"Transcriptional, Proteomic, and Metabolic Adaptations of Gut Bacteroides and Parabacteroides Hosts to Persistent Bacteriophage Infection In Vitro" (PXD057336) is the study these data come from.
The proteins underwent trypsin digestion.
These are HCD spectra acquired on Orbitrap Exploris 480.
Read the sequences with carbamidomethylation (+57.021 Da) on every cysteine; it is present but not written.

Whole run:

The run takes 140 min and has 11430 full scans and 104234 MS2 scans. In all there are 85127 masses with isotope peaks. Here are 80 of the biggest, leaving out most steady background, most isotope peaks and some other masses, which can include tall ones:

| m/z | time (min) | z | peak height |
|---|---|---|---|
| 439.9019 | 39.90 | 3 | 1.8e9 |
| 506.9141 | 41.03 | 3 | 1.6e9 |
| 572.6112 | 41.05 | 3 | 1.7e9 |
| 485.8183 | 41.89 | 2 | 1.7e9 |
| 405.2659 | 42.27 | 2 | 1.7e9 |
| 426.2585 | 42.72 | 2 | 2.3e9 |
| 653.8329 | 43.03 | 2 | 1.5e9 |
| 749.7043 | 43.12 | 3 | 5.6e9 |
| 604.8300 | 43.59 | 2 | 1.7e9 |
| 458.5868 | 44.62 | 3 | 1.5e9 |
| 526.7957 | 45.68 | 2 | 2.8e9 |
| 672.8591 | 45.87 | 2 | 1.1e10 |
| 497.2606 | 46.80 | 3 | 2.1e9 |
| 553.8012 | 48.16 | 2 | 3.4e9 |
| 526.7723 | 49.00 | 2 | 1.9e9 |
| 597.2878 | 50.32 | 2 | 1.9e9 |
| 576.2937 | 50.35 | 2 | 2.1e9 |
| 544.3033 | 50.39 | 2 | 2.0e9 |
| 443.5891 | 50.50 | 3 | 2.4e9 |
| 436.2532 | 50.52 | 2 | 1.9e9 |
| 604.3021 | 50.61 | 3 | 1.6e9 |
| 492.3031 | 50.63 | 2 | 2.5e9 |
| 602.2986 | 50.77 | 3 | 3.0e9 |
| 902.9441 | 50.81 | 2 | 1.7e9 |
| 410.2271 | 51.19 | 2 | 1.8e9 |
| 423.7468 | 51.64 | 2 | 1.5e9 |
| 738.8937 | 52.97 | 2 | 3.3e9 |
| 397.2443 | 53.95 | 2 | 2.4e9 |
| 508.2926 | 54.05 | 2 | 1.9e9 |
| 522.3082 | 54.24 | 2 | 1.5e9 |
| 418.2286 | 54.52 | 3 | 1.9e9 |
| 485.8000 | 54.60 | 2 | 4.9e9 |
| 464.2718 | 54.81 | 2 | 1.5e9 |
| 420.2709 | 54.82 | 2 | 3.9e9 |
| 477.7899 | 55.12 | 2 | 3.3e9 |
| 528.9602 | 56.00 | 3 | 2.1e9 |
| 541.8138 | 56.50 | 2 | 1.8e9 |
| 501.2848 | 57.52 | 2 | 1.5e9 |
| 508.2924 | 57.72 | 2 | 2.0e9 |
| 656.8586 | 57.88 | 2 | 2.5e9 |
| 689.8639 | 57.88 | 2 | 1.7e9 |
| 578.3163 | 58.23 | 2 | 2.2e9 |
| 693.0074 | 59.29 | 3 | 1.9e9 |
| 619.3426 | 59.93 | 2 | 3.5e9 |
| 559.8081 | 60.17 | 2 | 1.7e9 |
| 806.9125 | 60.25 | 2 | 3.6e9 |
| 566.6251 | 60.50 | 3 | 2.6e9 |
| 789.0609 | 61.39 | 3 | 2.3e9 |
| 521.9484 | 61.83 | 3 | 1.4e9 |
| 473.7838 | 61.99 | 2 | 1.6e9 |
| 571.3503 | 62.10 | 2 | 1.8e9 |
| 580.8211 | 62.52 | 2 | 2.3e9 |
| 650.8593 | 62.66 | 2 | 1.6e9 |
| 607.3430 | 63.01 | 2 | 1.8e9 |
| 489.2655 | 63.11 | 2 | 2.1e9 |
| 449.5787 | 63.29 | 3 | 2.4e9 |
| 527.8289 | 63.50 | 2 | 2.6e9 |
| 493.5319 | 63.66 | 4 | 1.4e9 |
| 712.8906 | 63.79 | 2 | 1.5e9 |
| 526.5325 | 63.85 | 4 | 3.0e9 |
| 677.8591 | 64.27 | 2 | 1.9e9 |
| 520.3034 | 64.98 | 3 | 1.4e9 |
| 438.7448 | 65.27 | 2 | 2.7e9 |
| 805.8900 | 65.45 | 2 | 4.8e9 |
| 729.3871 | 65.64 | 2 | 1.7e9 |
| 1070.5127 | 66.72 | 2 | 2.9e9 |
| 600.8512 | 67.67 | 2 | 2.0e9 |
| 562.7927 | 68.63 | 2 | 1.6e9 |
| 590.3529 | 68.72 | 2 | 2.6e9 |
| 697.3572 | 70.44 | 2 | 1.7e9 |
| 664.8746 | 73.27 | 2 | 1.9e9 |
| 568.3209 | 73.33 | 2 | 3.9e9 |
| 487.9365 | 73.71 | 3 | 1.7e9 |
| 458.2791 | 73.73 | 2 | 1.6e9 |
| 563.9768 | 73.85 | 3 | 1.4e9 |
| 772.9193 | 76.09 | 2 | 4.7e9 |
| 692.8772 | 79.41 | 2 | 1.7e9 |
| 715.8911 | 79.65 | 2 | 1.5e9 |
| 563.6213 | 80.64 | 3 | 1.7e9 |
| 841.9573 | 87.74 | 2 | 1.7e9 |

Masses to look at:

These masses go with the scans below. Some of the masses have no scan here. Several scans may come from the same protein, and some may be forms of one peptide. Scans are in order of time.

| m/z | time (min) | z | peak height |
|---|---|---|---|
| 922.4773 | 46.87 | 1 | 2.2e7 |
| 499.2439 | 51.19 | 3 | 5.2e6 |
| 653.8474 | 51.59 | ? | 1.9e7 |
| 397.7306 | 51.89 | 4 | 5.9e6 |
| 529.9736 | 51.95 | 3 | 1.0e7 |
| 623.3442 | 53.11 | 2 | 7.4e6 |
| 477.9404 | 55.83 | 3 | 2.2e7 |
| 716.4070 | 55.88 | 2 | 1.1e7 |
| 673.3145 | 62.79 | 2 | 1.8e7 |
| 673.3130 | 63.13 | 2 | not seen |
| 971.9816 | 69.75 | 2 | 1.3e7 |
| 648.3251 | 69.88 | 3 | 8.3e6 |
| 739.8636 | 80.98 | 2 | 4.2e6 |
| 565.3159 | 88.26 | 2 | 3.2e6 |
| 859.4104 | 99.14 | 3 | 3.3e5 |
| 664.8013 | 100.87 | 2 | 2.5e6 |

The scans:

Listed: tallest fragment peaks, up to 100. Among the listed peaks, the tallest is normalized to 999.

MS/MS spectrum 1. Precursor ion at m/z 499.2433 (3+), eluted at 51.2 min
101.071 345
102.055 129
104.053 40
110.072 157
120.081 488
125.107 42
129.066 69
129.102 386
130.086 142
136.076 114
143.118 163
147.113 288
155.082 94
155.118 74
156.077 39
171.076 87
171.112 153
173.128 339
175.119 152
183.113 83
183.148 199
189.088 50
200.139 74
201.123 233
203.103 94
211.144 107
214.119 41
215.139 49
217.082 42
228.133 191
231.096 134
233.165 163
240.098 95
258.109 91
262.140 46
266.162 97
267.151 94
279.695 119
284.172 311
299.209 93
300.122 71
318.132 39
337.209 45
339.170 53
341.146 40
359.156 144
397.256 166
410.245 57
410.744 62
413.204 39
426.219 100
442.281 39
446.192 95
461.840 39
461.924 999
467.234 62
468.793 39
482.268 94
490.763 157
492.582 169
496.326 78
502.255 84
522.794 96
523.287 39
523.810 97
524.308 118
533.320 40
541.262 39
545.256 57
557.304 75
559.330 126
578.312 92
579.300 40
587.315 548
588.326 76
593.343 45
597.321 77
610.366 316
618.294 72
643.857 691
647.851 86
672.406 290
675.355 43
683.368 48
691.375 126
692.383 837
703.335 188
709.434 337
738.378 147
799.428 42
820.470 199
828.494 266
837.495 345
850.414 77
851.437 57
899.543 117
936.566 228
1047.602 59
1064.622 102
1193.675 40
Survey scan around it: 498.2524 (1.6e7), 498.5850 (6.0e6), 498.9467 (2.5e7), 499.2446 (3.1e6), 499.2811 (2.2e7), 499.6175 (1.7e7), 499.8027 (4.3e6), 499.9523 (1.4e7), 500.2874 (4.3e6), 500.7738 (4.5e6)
Best hit: no confident match
Several fragments fit a peptide of similar m/z: LSTEQVQVNVIHK, charge 3, m/z 498.95; its peaks: 147.113 = y1, 201.123 = b2, 284.172 = y2, 397.256 = y3, 496.326 = y4, 610.366 = y5, 709.434 = y6, 837.495 = y7, 936.566 = y8, 1064.622 = y9

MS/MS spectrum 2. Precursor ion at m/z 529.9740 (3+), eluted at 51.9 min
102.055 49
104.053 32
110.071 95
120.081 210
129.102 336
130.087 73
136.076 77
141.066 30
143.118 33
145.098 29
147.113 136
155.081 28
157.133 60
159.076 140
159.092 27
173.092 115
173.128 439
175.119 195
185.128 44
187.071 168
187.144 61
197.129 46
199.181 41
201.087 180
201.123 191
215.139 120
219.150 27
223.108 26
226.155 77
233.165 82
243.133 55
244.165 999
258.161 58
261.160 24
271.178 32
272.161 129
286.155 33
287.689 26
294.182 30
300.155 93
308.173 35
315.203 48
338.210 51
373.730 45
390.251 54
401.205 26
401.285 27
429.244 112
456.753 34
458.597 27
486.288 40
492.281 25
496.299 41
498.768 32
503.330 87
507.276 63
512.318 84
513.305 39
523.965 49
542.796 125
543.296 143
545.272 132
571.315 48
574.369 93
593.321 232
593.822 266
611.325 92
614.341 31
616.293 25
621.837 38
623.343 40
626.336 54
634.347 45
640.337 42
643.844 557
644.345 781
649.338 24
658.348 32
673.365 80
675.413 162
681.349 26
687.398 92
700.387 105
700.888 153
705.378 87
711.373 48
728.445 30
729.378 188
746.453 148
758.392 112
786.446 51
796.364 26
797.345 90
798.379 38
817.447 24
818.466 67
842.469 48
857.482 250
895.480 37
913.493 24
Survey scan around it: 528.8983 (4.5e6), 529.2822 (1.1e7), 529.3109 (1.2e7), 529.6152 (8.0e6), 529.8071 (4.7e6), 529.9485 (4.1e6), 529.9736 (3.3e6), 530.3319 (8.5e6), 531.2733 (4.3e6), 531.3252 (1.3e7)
Best hit: LTKDEAAIATALSKR
Assignment confidence: very strong, 99%
Ion assignments: 102.055 = imm(E), 175.119 = y1, 187.144 = a2, 197.129 = b2-H2O, 215.139 = b2, 287.689 = y5^2+, 338.210 = y6^2+, 373.730 = y7^2+, 390.251 = y3, 458.597 = y13^3+, 492.281 = y14^3+, 498.768 = b10-H2O^2+, 503.330 = y4, 523.965 = precursor-H2O^3+, 543.296 = b11^2+, 574.369 = y5, 614.341 = y12-H2O^2+, 623.343 = y12^2+, 634.347 = b13-H2O^2+, 640.337 = b6-H2O, 658.348 = b6, 675.413 = y6, 687.398 = y13^2+, 711.373 = b7-H2O, 728.445 = y7-H2O, 729.378 = b7, 746.453 = y7, 842.469 = b8, 895.480 = b9-H2O, 913.493 = b9
Apparently also in the isolation window: AEVFDALHR, charge 2, m/z 529.28; its peaks: 201.087 = b2, 300.155 = b3, 496.299 = y4, 611.325 = y5, 758.392 = y6

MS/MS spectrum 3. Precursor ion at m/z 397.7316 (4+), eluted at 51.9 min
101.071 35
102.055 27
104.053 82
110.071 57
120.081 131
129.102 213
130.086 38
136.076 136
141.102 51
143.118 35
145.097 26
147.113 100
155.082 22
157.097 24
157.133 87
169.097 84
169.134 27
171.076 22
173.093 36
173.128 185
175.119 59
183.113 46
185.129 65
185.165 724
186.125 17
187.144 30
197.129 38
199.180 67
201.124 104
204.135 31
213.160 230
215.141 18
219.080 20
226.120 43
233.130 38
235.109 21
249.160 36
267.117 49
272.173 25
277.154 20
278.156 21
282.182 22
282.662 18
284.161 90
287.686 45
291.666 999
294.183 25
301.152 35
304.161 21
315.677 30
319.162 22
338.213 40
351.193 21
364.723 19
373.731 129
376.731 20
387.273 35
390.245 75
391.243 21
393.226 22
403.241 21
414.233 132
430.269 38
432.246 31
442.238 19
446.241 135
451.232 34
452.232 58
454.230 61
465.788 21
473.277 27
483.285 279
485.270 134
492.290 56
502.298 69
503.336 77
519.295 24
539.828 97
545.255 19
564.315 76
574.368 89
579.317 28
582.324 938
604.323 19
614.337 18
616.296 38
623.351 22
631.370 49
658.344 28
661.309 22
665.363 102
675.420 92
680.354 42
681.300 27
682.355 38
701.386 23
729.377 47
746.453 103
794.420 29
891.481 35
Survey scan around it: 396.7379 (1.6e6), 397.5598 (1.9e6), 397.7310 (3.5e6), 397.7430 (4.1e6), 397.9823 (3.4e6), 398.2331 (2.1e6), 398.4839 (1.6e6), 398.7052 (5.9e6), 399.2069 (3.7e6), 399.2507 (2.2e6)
The same neutral mass as scan 2, at another charge and at about the same time. Shared peaks include that scan's y4, y5, y5^2+, y6, y6^2+, y7, y7^2+ and y12^2+.
Best hit: LTKDEAAIATALSKR
Assignment confidence: strong, 90%
Ion assignments: 102.055 = imm(E), 175.119 = y1, 187.144 = a2, 197.129 = b2-H2O, 215.141 = b2, 287.686 = y5^2+, 338.213 = y6^2+, 364.723 = y7-H2O^2+, 373.731 = y7^2+, 390.245 = y3, 393.226 = precursor-H2O^4+, 430.269 = y8^2+, 465.788 = y9^2+, 503.336 = y4, 574.368 = y5, 614.337 = y12-H2O^2+, 623.351 = y12^2+, 658.344 = b6, 675.420 = y6, 701.386 = a7, 729.377 = b7, 746.453 = y7

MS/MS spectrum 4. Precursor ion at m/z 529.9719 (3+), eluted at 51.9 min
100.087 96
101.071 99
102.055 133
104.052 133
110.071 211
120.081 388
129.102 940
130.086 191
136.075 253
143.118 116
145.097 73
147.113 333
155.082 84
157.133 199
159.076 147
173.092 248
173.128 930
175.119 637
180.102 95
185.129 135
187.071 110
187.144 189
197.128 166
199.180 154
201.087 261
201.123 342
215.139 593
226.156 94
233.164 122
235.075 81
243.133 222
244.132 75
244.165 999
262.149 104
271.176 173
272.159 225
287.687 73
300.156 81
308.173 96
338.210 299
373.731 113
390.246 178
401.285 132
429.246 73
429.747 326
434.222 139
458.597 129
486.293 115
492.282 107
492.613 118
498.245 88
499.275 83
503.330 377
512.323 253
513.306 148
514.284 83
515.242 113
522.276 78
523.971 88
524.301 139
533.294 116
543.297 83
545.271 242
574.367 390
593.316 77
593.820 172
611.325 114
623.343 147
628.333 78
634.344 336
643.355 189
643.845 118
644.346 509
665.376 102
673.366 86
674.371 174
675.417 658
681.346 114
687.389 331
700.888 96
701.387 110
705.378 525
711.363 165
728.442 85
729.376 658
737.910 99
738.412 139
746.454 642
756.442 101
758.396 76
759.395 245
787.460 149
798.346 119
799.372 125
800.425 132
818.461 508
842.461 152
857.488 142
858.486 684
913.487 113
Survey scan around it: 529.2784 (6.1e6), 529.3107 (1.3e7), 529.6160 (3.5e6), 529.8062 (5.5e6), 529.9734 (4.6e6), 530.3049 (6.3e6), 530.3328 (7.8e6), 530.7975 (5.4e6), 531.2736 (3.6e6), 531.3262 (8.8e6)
Same neutral mass as scan 3, at another charge and at about the same time. The peaks in common include that scan's y4, y5, y5^2+, y6, y6^2+, y7, y7^2+ and y12^2+.
Best hit: LTKDEAAIATALSKR
Assignment confidence: very strong, 99%
Ion assignments: 102.055 = imm(E), 175.119 = y1, 187.144 = a2, 197.128 = b2-H2O, 215.139 = b2, 272.159 = int ALS, 287.687 = y5^2+, 338.210 = y6^2+, 373.731 = y7^2+, 390.246 = y3, 458.597 = y13^3+, 492.282 = y14^3+, 492.613 = y14^3+ isotope, 503.330 = y4, 523.971 = precursor-H2O^3+, 524.301 = precursor-NH3^3+, 543.297 = b11^2+, 574.367 = y5, 623.343 = y12^2+, 634.344 = b13-H2O^2+, 643.355 = b13^2+, 675.417 = y6, 687.389 = y13^2+, 701.387 = a7, 711.363 = b7-H2O, 728.442 = y7-H2O, 729.376 = b7, 737.910 = y14^2+, 738.412 = y14^2+ isotope, 746.454 = y7, 842.461 = b8, 913.487 = b9

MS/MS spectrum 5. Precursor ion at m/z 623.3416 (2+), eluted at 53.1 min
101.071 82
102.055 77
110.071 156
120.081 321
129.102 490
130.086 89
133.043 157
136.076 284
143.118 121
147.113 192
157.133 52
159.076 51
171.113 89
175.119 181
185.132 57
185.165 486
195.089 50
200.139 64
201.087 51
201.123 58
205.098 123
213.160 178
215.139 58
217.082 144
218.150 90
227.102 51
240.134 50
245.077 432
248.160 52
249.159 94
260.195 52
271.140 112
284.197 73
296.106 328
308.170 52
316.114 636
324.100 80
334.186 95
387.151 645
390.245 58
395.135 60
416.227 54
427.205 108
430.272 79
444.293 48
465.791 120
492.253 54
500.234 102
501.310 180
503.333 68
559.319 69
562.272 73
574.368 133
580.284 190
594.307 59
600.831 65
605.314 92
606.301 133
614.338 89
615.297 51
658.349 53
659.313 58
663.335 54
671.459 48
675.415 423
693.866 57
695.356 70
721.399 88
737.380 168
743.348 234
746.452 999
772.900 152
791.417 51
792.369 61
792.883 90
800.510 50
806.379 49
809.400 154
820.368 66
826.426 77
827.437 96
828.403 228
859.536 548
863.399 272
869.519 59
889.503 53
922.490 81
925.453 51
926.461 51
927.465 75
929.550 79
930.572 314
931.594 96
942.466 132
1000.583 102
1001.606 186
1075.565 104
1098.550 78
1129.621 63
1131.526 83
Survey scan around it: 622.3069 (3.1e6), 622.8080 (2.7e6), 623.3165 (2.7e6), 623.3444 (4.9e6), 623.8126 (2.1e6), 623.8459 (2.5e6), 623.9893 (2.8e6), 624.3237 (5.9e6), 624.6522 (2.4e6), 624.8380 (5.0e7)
Relative to scan 4, this peptide measures about 342.23 Da lighter. The peaks in common include that scan's y1, y3, y4, y5, y6 and y7. Moved by the same mass: that scan's b7 to 387.151 (b4 here), b8 to 500.234 (b5 here).
Best hit: DEAAIATALSKR
Assignment confidence: very strong, 99%
Ion assignments: 102.055 = imm(E), 175.119 = y1, 217.082 = a2, 245.077 = b2, 316.114 = b3, 387.151 = b4, 390.245 = y3, 430.272 = y8^2+, 465.791 = y9^2+, 500.234 = b5, 501.310 = y10^2+, 503.333 = y4, 574.368 = y5, 614.338 = precursor-H2O^2+, 675.415 = y6, 746.452 = y7, 859.536 = y8, 930.572 = y9, 1001.606 = y10

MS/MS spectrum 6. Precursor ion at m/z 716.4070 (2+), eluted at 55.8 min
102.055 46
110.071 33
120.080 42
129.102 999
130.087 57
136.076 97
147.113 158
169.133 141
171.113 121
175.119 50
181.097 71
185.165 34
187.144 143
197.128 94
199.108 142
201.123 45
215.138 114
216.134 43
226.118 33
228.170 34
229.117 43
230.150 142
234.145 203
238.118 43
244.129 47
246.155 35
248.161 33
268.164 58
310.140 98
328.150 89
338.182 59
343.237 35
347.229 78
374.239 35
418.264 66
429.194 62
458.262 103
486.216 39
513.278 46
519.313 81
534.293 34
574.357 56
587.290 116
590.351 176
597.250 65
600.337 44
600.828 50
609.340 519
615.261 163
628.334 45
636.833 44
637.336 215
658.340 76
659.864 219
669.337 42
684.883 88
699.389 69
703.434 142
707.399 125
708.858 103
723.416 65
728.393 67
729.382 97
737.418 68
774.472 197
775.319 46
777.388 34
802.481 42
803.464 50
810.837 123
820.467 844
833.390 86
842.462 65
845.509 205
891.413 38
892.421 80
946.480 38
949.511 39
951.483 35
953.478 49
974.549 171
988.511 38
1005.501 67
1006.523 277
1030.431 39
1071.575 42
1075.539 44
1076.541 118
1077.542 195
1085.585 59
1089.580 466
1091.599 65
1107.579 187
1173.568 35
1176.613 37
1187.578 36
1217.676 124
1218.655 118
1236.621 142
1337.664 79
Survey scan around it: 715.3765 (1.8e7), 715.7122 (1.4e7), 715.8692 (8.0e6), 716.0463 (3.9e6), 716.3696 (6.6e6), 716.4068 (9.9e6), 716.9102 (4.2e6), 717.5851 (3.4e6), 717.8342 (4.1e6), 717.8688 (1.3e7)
Compared with scan 4, the neutral mass is about 156.09 Da lighter. The peaks in common include that scan's b2, b7 and b8. Shifted by that mass: that scan's y3 to 234.145 (y2 here), y4 to 347.229 (y3 here), y5 to 418.264 (y4 here), y6 to 519.313 (y5 here), y7 to 590.351 (y6 here).
Best hit: LTKDEAAIATALSK
Assignment confidence: very strong, 99%
Ion assignments: 102.055 = imm(E), 129.102 = y1-H2O, 130.087 = y1-NH3, 147.113 = y1, 187.144 = a2, 197.128 = b2-H2O, 215.138 = b2, 216.134 = y2-H2O, 226.118 = int ATA-H2O, 234.145 = y2, 244.129 = int ATA, 343.237 = b3, 347.229 = y3, 418.264 = y4, 458.262 = b4, 519.313 = y5, 534.293 = b11-H2O^2+, 590.351 = y6, 600.337 = y12-H2O^2+, 600.828 = y12-NH3^2+, 609.340 = y12^2+, 658.340 = b6, 659.864 = y13^2+, 703.434 = y7, 707.399 = precursor-H2O^2+, 729.382 = b7, 774.472 = y8, 842.462 = b8, 845.509 = y9, 974.549 = y10, 1071.575 = y11-H2O, 1085.585 = b11, 1089.580 = y11, 1217.676 = y12

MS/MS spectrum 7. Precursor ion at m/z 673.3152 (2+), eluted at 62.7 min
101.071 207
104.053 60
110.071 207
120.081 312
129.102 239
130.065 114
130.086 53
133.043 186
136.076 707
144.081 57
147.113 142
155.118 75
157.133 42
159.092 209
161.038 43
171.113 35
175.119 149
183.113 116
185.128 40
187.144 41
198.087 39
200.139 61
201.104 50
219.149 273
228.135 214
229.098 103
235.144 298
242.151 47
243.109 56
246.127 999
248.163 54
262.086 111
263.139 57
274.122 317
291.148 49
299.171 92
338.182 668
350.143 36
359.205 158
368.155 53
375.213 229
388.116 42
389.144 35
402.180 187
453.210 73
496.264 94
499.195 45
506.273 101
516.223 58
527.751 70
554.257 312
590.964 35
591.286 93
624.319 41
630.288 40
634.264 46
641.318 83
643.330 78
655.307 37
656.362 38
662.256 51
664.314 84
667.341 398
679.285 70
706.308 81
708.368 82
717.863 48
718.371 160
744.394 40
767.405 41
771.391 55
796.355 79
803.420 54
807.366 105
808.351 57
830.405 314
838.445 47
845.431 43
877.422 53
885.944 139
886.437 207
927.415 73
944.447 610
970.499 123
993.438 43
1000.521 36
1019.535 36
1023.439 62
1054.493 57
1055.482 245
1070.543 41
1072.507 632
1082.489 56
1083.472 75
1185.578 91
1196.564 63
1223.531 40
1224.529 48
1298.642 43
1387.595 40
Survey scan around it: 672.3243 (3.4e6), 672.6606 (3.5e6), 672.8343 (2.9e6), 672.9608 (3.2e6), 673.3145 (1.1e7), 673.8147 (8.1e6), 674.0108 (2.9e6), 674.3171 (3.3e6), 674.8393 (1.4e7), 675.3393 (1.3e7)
Best hit: CLQNYITDYR
Assignment confidence: very strong, 99%
Ion assignments: 101.071 = imm(Q), 133.043 = a1, 136.076 = imm(Y), 175.119 = y1, 242.151 = int LQ, 243.109 = int QN, 246.127 = a2, 274.122 = b2, 338.182 = y2, 402.180 = b3, 453.210 = y3, 499.195 = b4-NH3, 516.223 = b4, 527.751 = y8-H2O^2+, 554.257 = y4, 662.256 = b5-NH3, 664.314 = precursor-H2O^2+, 667.341 = y5, 679.285 = b5, 830.405 = y6, 927.415 = y7-NH3, 944.447 = y7, 1054.493 = y8-H2O, 1055.482 = y8-NH3, 1072.507 = y8
Apparently also in the isolation window: FVGTGEKLDAIDQFHPSR, charge 3, m/z 673.01; its peaks: 359.205 = y3, 496.264 = y4, 643.330 = y5, 771.391 = y6, 1070.543 = y9, 1298.642 = y11

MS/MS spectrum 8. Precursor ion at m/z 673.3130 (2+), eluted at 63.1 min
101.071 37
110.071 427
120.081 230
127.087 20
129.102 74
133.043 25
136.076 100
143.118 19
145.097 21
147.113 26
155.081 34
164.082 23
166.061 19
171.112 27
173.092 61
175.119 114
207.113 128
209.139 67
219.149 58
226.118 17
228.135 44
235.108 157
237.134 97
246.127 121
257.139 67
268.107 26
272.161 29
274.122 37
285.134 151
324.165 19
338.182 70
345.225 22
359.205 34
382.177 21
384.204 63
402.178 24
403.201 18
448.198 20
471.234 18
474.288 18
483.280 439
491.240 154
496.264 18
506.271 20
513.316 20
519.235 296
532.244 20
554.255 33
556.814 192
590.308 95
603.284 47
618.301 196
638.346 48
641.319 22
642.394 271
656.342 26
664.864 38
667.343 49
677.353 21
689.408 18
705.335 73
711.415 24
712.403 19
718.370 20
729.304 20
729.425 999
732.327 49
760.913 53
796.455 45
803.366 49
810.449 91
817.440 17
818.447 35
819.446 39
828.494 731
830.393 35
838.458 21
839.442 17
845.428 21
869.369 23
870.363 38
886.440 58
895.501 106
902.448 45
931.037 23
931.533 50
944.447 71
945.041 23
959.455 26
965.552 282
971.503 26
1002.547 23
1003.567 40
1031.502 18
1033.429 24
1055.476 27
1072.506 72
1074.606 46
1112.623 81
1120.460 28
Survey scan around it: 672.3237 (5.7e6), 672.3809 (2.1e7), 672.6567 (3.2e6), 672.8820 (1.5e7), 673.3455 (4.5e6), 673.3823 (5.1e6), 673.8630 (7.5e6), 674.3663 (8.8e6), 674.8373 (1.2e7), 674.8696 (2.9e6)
The same precursor as scan 7 and at about the same time. Shared peaks include scan 7's b2, b3, y1, y2, y4, y5, y7 and y8.
Best hit: CLQNYITDYR
Assignment confidence: strong, 90%
Ion assignments: 101.071 = imm(Q), 133.043 = a1, 136.076 = imm(Y), 175.119 = y1, 246.127 = a2, 274.122 = b2, 338.182 = y2, 402.178 = b3, 554.255 = y4, 667.343 = y5, 944.447 = y7, 1055.476 = y8-NH3, 1072.506 = y8
Apparently also in the isolation window: AYFHVSPSIGIR, charge 2, m/z 673.86; its peaks: 235.108 = b2, 345.225 = y3, 382.177 = b3, 519.235 = b4, 618.301 = b5, 642.394 = y6, 705.335 = b6, 729.425 = y7, 828.494 = y8, 965.552 = y9, 1112.623 = y10

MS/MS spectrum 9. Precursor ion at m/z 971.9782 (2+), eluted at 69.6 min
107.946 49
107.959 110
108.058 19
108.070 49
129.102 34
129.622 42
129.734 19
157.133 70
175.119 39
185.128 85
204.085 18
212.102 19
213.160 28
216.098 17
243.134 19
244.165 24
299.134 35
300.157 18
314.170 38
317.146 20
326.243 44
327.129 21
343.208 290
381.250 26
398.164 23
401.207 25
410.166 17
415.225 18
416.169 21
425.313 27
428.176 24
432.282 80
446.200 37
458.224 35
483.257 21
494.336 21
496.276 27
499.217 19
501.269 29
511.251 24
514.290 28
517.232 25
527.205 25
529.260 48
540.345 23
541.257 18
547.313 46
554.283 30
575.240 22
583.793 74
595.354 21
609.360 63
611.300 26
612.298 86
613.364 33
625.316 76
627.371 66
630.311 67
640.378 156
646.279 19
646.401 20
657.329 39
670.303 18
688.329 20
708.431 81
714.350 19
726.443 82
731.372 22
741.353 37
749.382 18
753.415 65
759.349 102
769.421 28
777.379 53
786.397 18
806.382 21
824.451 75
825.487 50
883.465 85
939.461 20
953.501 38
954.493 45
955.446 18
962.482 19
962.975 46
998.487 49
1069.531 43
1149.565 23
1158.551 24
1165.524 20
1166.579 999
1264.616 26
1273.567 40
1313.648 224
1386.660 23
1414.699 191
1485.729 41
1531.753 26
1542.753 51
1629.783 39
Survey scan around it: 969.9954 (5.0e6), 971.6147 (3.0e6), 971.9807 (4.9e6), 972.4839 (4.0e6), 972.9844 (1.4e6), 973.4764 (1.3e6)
Best hit: ALESGATFPADNEPSIPAR
Assignment confidence: very strong, 99%
Ion assignments: 157.133 = a2, 175.119 = y1, 185.128 = b2, 216.098 = int SGA, 243.134 = int LE, 314.170 = b3, 317.146 = int SGAT, 343.208 = y3, 398.164 = int PADN, 401.207 = b4, 428.176 = int NEPS, 458.224 = b5, 501.269 = a6, 511.251 = b6-H2O, 529.260 = b6, 583.793 = y11^2+, 612.298 = b7-H2O, 630.311 = b7, 640.378 = y6, 657.329 = y12^2+, 749.382 = a8, 769.421 = y7, 777.379 = b8, 806.382 = y16-H2O^2+, 883.465 = y8, 962.975 = precursor-H2O^2+, 998.487 = y9, 1069.531 = y10, 1149.565 = y11-NH3, 1166.579 = y11, 1313.648 = y12, 1414.699 = y13, 1485.729 = y14, 1542.753 = y15, 1629.783 = y16

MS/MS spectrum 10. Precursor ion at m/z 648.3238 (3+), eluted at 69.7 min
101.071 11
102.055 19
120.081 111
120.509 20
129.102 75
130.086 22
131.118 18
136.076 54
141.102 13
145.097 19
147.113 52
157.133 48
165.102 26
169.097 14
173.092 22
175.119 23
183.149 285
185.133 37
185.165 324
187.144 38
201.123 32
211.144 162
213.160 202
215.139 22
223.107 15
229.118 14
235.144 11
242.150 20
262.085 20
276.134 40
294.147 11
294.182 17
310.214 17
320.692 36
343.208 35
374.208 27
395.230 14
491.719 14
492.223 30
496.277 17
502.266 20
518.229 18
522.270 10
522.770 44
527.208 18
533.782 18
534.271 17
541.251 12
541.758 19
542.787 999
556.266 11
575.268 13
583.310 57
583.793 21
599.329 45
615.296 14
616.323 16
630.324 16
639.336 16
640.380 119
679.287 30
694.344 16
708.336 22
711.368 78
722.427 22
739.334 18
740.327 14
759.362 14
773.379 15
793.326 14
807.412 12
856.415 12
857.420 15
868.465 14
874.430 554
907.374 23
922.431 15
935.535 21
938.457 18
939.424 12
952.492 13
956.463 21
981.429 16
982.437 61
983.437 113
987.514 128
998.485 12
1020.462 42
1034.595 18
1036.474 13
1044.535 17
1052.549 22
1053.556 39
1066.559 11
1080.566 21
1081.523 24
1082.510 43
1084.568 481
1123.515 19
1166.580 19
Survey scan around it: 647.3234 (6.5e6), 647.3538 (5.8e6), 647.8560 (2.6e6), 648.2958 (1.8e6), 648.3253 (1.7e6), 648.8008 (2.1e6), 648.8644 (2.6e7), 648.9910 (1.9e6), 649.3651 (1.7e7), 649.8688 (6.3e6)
The same neutral mass as scan 9, at another charge and at about the same time. Recurring here: that scan's y1, y3, y6, y9, y11 and y11^2+.
Best hit: ALESGATFPADNEPSIPAR
Assignment confidence: strong, 90%
Ion assignments: 102.055 = imm(E), 120.081 = imm(F), 157.133 = a2, 175.119 = y1, 320.692 = y6^2+, 343.208 = y3, 583.793 = y11^2+, 640.380 = y6, 759.362 = b8-H2O, 856.415 = b9-H2O, 874.430 = b9, 998.485 = y9, 1166.580 = y11
Apparently also in the isolation window: VLPIYQSTTFK, charge 2, m/z 648.86; its peaks: 147.113 = y1, 213.160 = b2, 294.182 = y2, 310.214 = b3, 395.230 = y3, 496.277 = y4, 583.310 = y5, 711.368 = y6, 987.514 = y8, 1084.568 = y9

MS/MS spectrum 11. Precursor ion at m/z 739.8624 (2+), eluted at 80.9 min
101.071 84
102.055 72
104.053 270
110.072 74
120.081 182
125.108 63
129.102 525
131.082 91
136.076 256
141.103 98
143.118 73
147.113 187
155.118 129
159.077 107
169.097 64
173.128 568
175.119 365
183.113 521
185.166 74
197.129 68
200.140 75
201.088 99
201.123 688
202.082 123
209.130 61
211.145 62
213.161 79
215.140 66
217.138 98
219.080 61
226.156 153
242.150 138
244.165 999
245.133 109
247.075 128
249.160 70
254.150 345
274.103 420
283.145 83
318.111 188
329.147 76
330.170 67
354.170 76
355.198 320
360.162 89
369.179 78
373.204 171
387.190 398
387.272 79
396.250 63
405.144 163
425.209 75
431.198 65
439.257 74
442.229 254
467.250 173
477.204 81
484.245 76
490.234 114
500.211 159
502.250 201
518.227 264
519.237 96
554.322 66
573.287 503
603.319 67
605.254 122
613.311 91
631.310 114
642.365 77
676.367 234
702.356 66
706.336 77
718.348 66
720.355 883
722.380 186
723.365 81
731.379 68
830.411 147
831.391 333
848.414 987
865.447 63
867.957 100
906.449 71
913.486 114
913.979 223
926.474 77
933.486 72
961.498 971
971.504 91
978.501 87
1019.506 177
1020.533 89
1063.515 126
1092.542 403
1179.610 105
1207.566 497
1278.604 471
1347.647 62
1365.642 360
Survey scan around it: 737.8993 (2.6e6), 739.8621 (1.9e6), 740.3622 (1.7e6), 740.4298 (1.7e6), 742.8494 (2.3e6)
Best hit: LSADMLQFAEEPK
Assignment confidence: very strong, 99%
Ion assignments: 101.071 = imm(Q), 102.055 = imm(E), 104.053 = imm(M), 120.081 = imm(F), 129.102 = y1-H2O, 131.082 = int SA-CO, 147.113 = y1, 159.077 = int SA, 173.128 = a2, 183.113 = b2-H2O, 201.088 = int AE, 201.123 = b2, 217.138 = int ML-CO, 219.080 = int DM-CO, 226.156 = y2-H2O, 242.150 = int LQ, 244.165 = y2, 245.133 = int ML, 247.075 = int DM, 254.150 = b3-H2O, 274.103 = int SAD, 318.111 = int ADM, 355.198 = y3-H2O, 360.162 = int DML, 369.179 = b4-H2O, 373.204 = y3, 387.190 = b4, 405.144 = int SADM, 431.198 = int ADML, 484.245 = y4-H2O, 490.234 = a5, 502.250 = y4, 518.227 = b5, 573.287 = y5, 603.319 = a6, 631.310 = b6, 720.355 = y6, 830.411 = y7-H2O, 831.391 = y7-NH3, 848.414 = y7, 961.498 = y8, 1092.542 = y9, 1207.566 = y10, 1278.604 = y11, 1365.642 = y12

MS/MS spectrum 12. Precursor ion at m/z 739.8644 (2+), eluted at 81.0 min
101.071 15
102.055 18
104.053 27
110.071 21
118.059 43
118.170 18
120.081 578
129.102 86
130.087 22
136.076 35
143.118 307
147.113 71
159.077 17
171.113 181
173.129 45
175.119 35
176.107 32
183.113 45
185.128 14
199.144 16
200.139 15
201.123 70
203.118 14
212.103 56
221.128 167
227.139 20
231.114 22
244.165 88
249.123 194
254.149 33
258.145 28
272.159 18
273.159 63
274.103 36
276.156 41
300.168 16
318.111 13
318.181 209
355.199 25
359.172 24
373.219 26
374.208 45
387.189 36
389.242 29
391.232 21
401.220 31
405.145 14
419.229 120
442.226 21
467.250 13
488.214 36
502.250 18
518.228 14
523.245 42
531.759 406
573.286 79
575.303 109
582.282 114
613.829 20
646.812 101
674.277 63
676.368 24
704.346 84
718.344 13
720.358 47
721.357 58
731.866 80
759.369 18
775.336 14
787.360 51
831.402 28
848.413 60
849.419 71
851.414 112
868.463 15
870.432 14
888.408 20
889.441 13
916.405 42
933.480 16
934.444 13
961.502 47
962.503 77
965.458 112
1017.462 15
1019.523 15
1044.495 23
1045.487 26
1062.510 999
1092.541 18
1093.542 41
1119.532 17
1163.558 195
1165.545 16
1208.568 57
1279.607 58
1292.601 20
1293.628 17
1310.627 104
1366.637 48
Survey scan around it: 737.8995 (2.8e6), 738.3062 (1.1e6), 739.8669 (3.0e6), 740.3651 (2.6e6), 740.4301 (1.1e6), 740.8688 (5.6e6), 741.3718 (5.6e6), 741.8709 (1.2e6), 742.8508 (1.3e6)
The same precursor as scan 11 and at about the same time. Recurring here: that scan's y1, y2, y4, y5, y6, y7, y8 and y9.
Best hit: LSADMLQFAEEPK
Assignment confidence: very strong, 99%
Ion assignments: 101.071 = imm(Q), 102.055 = imm(E), 104.053 = imm(M), 120.081 = imm(F), 129.102 = y1-H2O, 130.087 = y1-NH3, 147.113 = y1, 173.129 = a2, 183.113 = b2-H2O, 201.123 = b2, 227.139 = y2-NH3, 244.165 = y2, 254.149 = b3-H2O, 272.159 = b3, 274.103 = int SAD, 318.111 = int ADM, 355.199 = y3-H2O, 387.189 = b4, 405.145 = int SADM, 488.214 = int DMLQ, 502.250 = y4, 518.228 = b5, 573.286 = y5, 720.358 = y6, 759.369 = b7, 848.413 = y7, 961.502 = y8, 1092.541 = y9

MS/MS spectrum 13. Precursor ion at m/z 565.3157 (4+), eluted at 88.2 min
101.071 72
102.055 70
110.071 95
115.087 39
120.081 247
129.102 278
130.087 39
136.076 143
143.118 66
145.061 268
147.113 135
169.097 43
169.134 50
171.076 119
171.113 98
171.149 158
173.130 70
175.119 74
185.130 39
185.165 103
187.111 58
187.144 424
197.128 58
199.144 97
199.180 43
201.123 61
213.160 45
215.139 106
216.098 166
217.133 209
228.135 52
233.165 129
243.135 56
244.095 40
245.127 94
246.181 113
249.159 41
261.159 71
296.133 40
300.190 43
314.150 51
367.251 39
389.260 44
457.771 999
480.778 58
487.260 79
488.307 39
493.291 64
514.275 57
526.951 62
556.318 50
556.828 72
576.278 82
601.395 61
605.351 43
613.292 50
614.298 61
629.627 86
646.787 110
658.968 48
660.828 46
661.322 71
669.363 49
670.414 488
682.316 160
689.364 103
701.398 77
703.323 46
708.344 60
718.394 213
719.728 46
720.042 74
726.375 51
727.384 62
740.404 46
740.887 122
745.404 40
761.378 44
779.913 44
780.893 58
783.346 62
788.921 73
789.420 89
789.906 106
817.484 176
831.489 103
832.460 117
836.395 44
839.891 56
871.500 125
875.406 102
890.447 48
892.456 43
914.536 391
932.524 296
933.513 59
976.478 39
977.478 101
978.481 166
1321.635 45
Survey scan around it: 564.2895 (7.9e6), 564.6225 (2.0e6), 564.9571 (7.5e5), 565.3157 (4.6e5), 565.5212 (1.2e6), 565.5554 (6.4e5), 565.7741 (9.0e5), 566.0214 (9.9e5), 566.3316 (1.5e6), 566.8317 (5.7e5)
Best hit: none found

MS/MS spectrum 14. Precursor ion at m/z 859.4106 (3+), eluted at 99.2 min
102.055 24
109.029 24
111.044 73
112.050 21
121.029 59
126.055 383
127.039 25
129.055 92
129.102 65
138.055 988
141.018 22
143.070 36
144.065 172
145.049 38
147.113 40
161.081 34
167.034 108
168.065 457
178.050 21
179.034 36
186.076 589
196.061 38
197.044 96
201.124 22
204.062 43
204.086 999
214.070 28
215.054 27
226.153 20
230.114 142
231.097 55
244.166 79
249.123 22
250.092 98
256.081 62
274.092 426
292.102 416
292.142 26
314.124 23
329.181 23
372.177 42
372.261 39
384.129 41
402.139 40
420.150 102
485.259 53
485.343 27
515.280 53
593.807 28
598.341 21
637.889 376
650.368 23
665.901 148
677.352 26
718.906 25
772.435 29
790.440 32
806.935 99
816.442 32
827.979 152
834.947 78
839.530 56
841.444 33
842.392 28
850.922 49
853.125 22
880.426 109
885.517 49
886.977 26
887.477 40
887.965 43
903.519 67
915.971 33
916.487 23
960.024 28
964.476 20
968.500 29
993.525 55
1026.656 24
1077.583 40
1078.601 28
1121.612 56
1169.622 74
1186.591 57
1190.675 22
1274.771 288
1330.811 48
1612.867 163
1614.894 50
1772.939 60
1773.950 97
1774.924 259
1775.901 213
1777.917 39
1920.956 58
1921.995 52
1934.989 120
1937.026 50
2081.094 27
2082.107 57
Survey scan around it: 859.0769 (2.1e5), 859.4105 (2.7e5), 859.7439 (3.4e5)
Best hit: no confident match

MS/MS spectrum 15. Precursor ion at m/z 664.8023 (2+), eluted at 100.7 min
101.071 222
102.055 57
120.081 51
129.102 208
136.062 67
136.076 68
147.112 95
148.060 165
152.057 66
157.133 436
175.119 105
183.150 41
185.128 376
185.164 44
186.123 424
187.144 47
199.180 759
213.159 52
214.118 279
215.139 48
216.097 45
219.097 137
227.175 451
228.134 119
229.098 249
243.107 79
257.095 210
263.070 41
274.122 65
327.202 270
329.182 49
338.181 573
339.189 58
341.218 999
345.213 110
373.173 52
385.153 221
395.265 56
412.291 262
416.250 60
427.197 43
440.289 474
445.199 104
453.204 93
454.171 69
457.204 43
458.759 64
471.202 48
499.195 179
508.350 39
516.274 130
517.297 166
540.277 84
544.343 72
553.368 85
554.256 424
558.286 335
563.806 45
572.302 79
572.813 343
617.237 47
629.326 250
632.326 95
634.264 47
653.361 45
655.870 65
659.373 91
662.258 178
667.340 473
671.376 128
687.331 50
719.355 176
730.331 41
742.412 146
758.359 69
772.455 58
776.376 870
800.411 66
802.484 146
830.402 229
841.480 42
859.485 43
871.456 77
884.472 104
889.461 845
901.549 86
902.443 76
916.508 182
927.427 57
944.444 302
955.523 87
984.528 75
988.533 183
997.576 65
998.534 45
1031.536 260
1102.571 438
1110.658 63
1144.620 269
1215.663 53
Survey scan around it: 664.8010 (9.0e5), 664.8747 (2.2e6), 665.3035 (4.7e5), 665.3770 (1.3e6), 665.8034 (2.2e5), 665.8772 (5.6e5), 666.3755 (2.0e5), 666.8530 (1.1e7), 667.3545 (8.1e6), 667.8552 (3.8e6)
Against scan 8, this peptide measures about 17.02 Da lighter. The peaks in common include scan 8's b2, y1, y2, y4, y5 and y7. Shifted by that mass: that scan's b3 to 385.153.
Best hit: CLQ(-nh3)NYITDYR
Assignment confidence: moderate, 75%
Ion assignments: 136.076 = imm(Y), 175.119 = y1, 274.122 = b2, 338.181 = y2, 385.153 = b3, 453.204 = y3, 471.202 = a4, 499.195 = b4, 554.256 = y4, 634.264 = a5, 662.258 = b5, 667.340 = y5, 830.402 = y6, 927.427 = y7-NH3, 944.444 = y7

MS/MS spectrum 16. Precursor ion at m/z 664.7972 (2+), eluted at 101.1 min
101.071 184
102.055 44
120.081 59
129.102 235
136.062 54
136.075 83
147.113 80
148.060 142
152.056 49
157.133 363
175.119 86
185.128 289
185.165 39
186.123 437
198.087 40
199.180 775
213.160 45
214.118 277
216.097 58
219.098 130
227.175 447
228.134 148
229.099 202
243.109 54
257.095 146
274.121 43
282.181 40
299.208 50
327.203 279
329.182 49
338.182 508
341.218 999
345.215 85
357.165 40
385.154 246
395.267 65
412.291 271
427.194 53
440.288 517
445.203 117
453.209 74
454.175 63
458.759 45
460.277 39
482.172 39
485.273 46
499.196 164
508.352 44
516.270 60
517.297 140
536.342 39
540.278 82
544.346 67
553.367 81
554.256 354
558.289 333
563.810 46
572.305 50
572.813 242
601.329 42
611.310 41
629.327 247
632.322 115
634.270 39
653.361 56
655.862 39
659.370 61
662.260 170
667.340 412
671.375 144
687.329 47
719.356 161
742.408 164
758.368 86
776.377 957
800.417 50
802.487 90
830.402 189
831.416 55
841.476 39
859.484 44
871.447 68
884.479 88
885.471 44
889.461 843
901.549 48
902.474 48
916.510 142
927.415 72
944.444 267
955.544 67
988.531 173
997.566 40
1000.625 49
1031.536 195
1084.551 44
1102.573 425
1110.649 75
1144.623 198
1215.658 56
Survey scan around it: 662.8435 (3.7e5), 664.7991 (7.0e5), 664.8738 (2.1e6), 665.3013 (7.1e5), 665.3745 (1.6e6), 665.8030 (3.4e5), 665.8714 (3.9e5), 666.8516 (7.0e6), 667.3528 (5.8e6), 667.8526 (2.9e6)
Against scan 8, this peptide measures about 17.03 Da lighter. Recurring here: that scan's b2, y1, y2, y4, y5 and y7. Moved by the same mass: that scan's b3 to 385.154.
Best hit: CLQ(-nh3)NYITDYR
Assignment confidence: moderate, 75%
Ion assignments: 136.075 = imm(Y), 175.119 = y1, 274.121 = b2, 338.182 = y2, 385.154 = b3, 453.209 = y3, 482.172 = b4-NH3, 499.196 = b4, 554.256 = y4, 662.260 = b5, 667.340 = y5, 830.402 = y6, 927.415 = y7-NH3, 944.444 = y7

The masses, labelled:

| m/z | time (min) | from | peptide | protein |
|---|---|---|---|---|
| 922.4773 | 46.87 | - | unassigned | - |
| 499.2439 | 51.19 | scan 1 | unassigned | - |
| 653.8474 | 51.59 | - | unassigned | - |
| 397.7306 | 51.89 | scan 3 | LTKDEAAIATALSKR | LPS O-antigen length regulator (A0A6N2RSP3) |
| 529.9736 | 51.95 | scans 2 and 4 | LTKDEAAIATALSKR | LPS O-antigen length regulator (A0A6N2RSP3) |
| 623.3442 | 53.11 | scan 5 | DEAAIATALSKR | LPS O-antigen length regulator (A0A6N2RSP3) |
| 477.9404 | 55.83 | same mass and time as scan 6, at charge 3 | LTKDEAAIATALSK | LPS O-antigen length regulator (A0A6N2RSP3) |
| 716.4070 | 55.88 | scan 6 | LTKDEAAIATALSK | LPS O-antigen length regulator (A0A6N2RSP3) |
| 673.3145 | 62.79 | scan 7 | CLQNYITDYR | LPS O-antigen length regulator (A0A6N2RSP3) |
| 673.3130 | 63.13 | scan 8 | CLQNYITDYR | LPS O-antigen length regulator (A0A6N2RSP3) |
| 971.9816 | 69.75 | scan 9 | ALESGATFPADNEPSIPAR | Xylosidase/arabinosidase (A0A6N2WHZ2) |
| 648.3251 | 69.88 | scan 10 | ALESGATFPADNEPSIPAR | Xylosidase/arabinosidase (A0A6N2WHZ2) |
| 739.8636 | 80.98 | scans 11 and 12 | LSADMLQFAEEPK | Xylosidase/arabinosidase (A0A6N2WHZ2) |
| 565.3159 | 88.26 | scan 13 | unassigned | - |
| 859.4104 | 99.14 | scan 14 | unassigned | - |
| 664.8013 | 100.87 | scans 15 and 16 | CLQ(-nh3)NYITDYR (uncertain) | LPS O-antigen length regulator (A0A6N2RSP3), if the peptide is right |

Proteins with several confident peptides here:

- Scans 2, 3, 4, 5, 6, 7 and 8: 4 peptides of LPS O-antigen length regulator (BILFYP9_00790, A0A6N2RSP3, Bacteroides intestinalis). These scans cover residues 179-193 and 227-236 of its 371 residues. Scans 15 and 16 may belong here too.
- Scans 9, 10, 11 and 12: 2 peptides of Xylosidase/arabinosidase (xsa_1, A0A6N2WHZ2, Bacteroides intestinalis). These scans cover residues 168-186 and 190-202 of its 325 residues.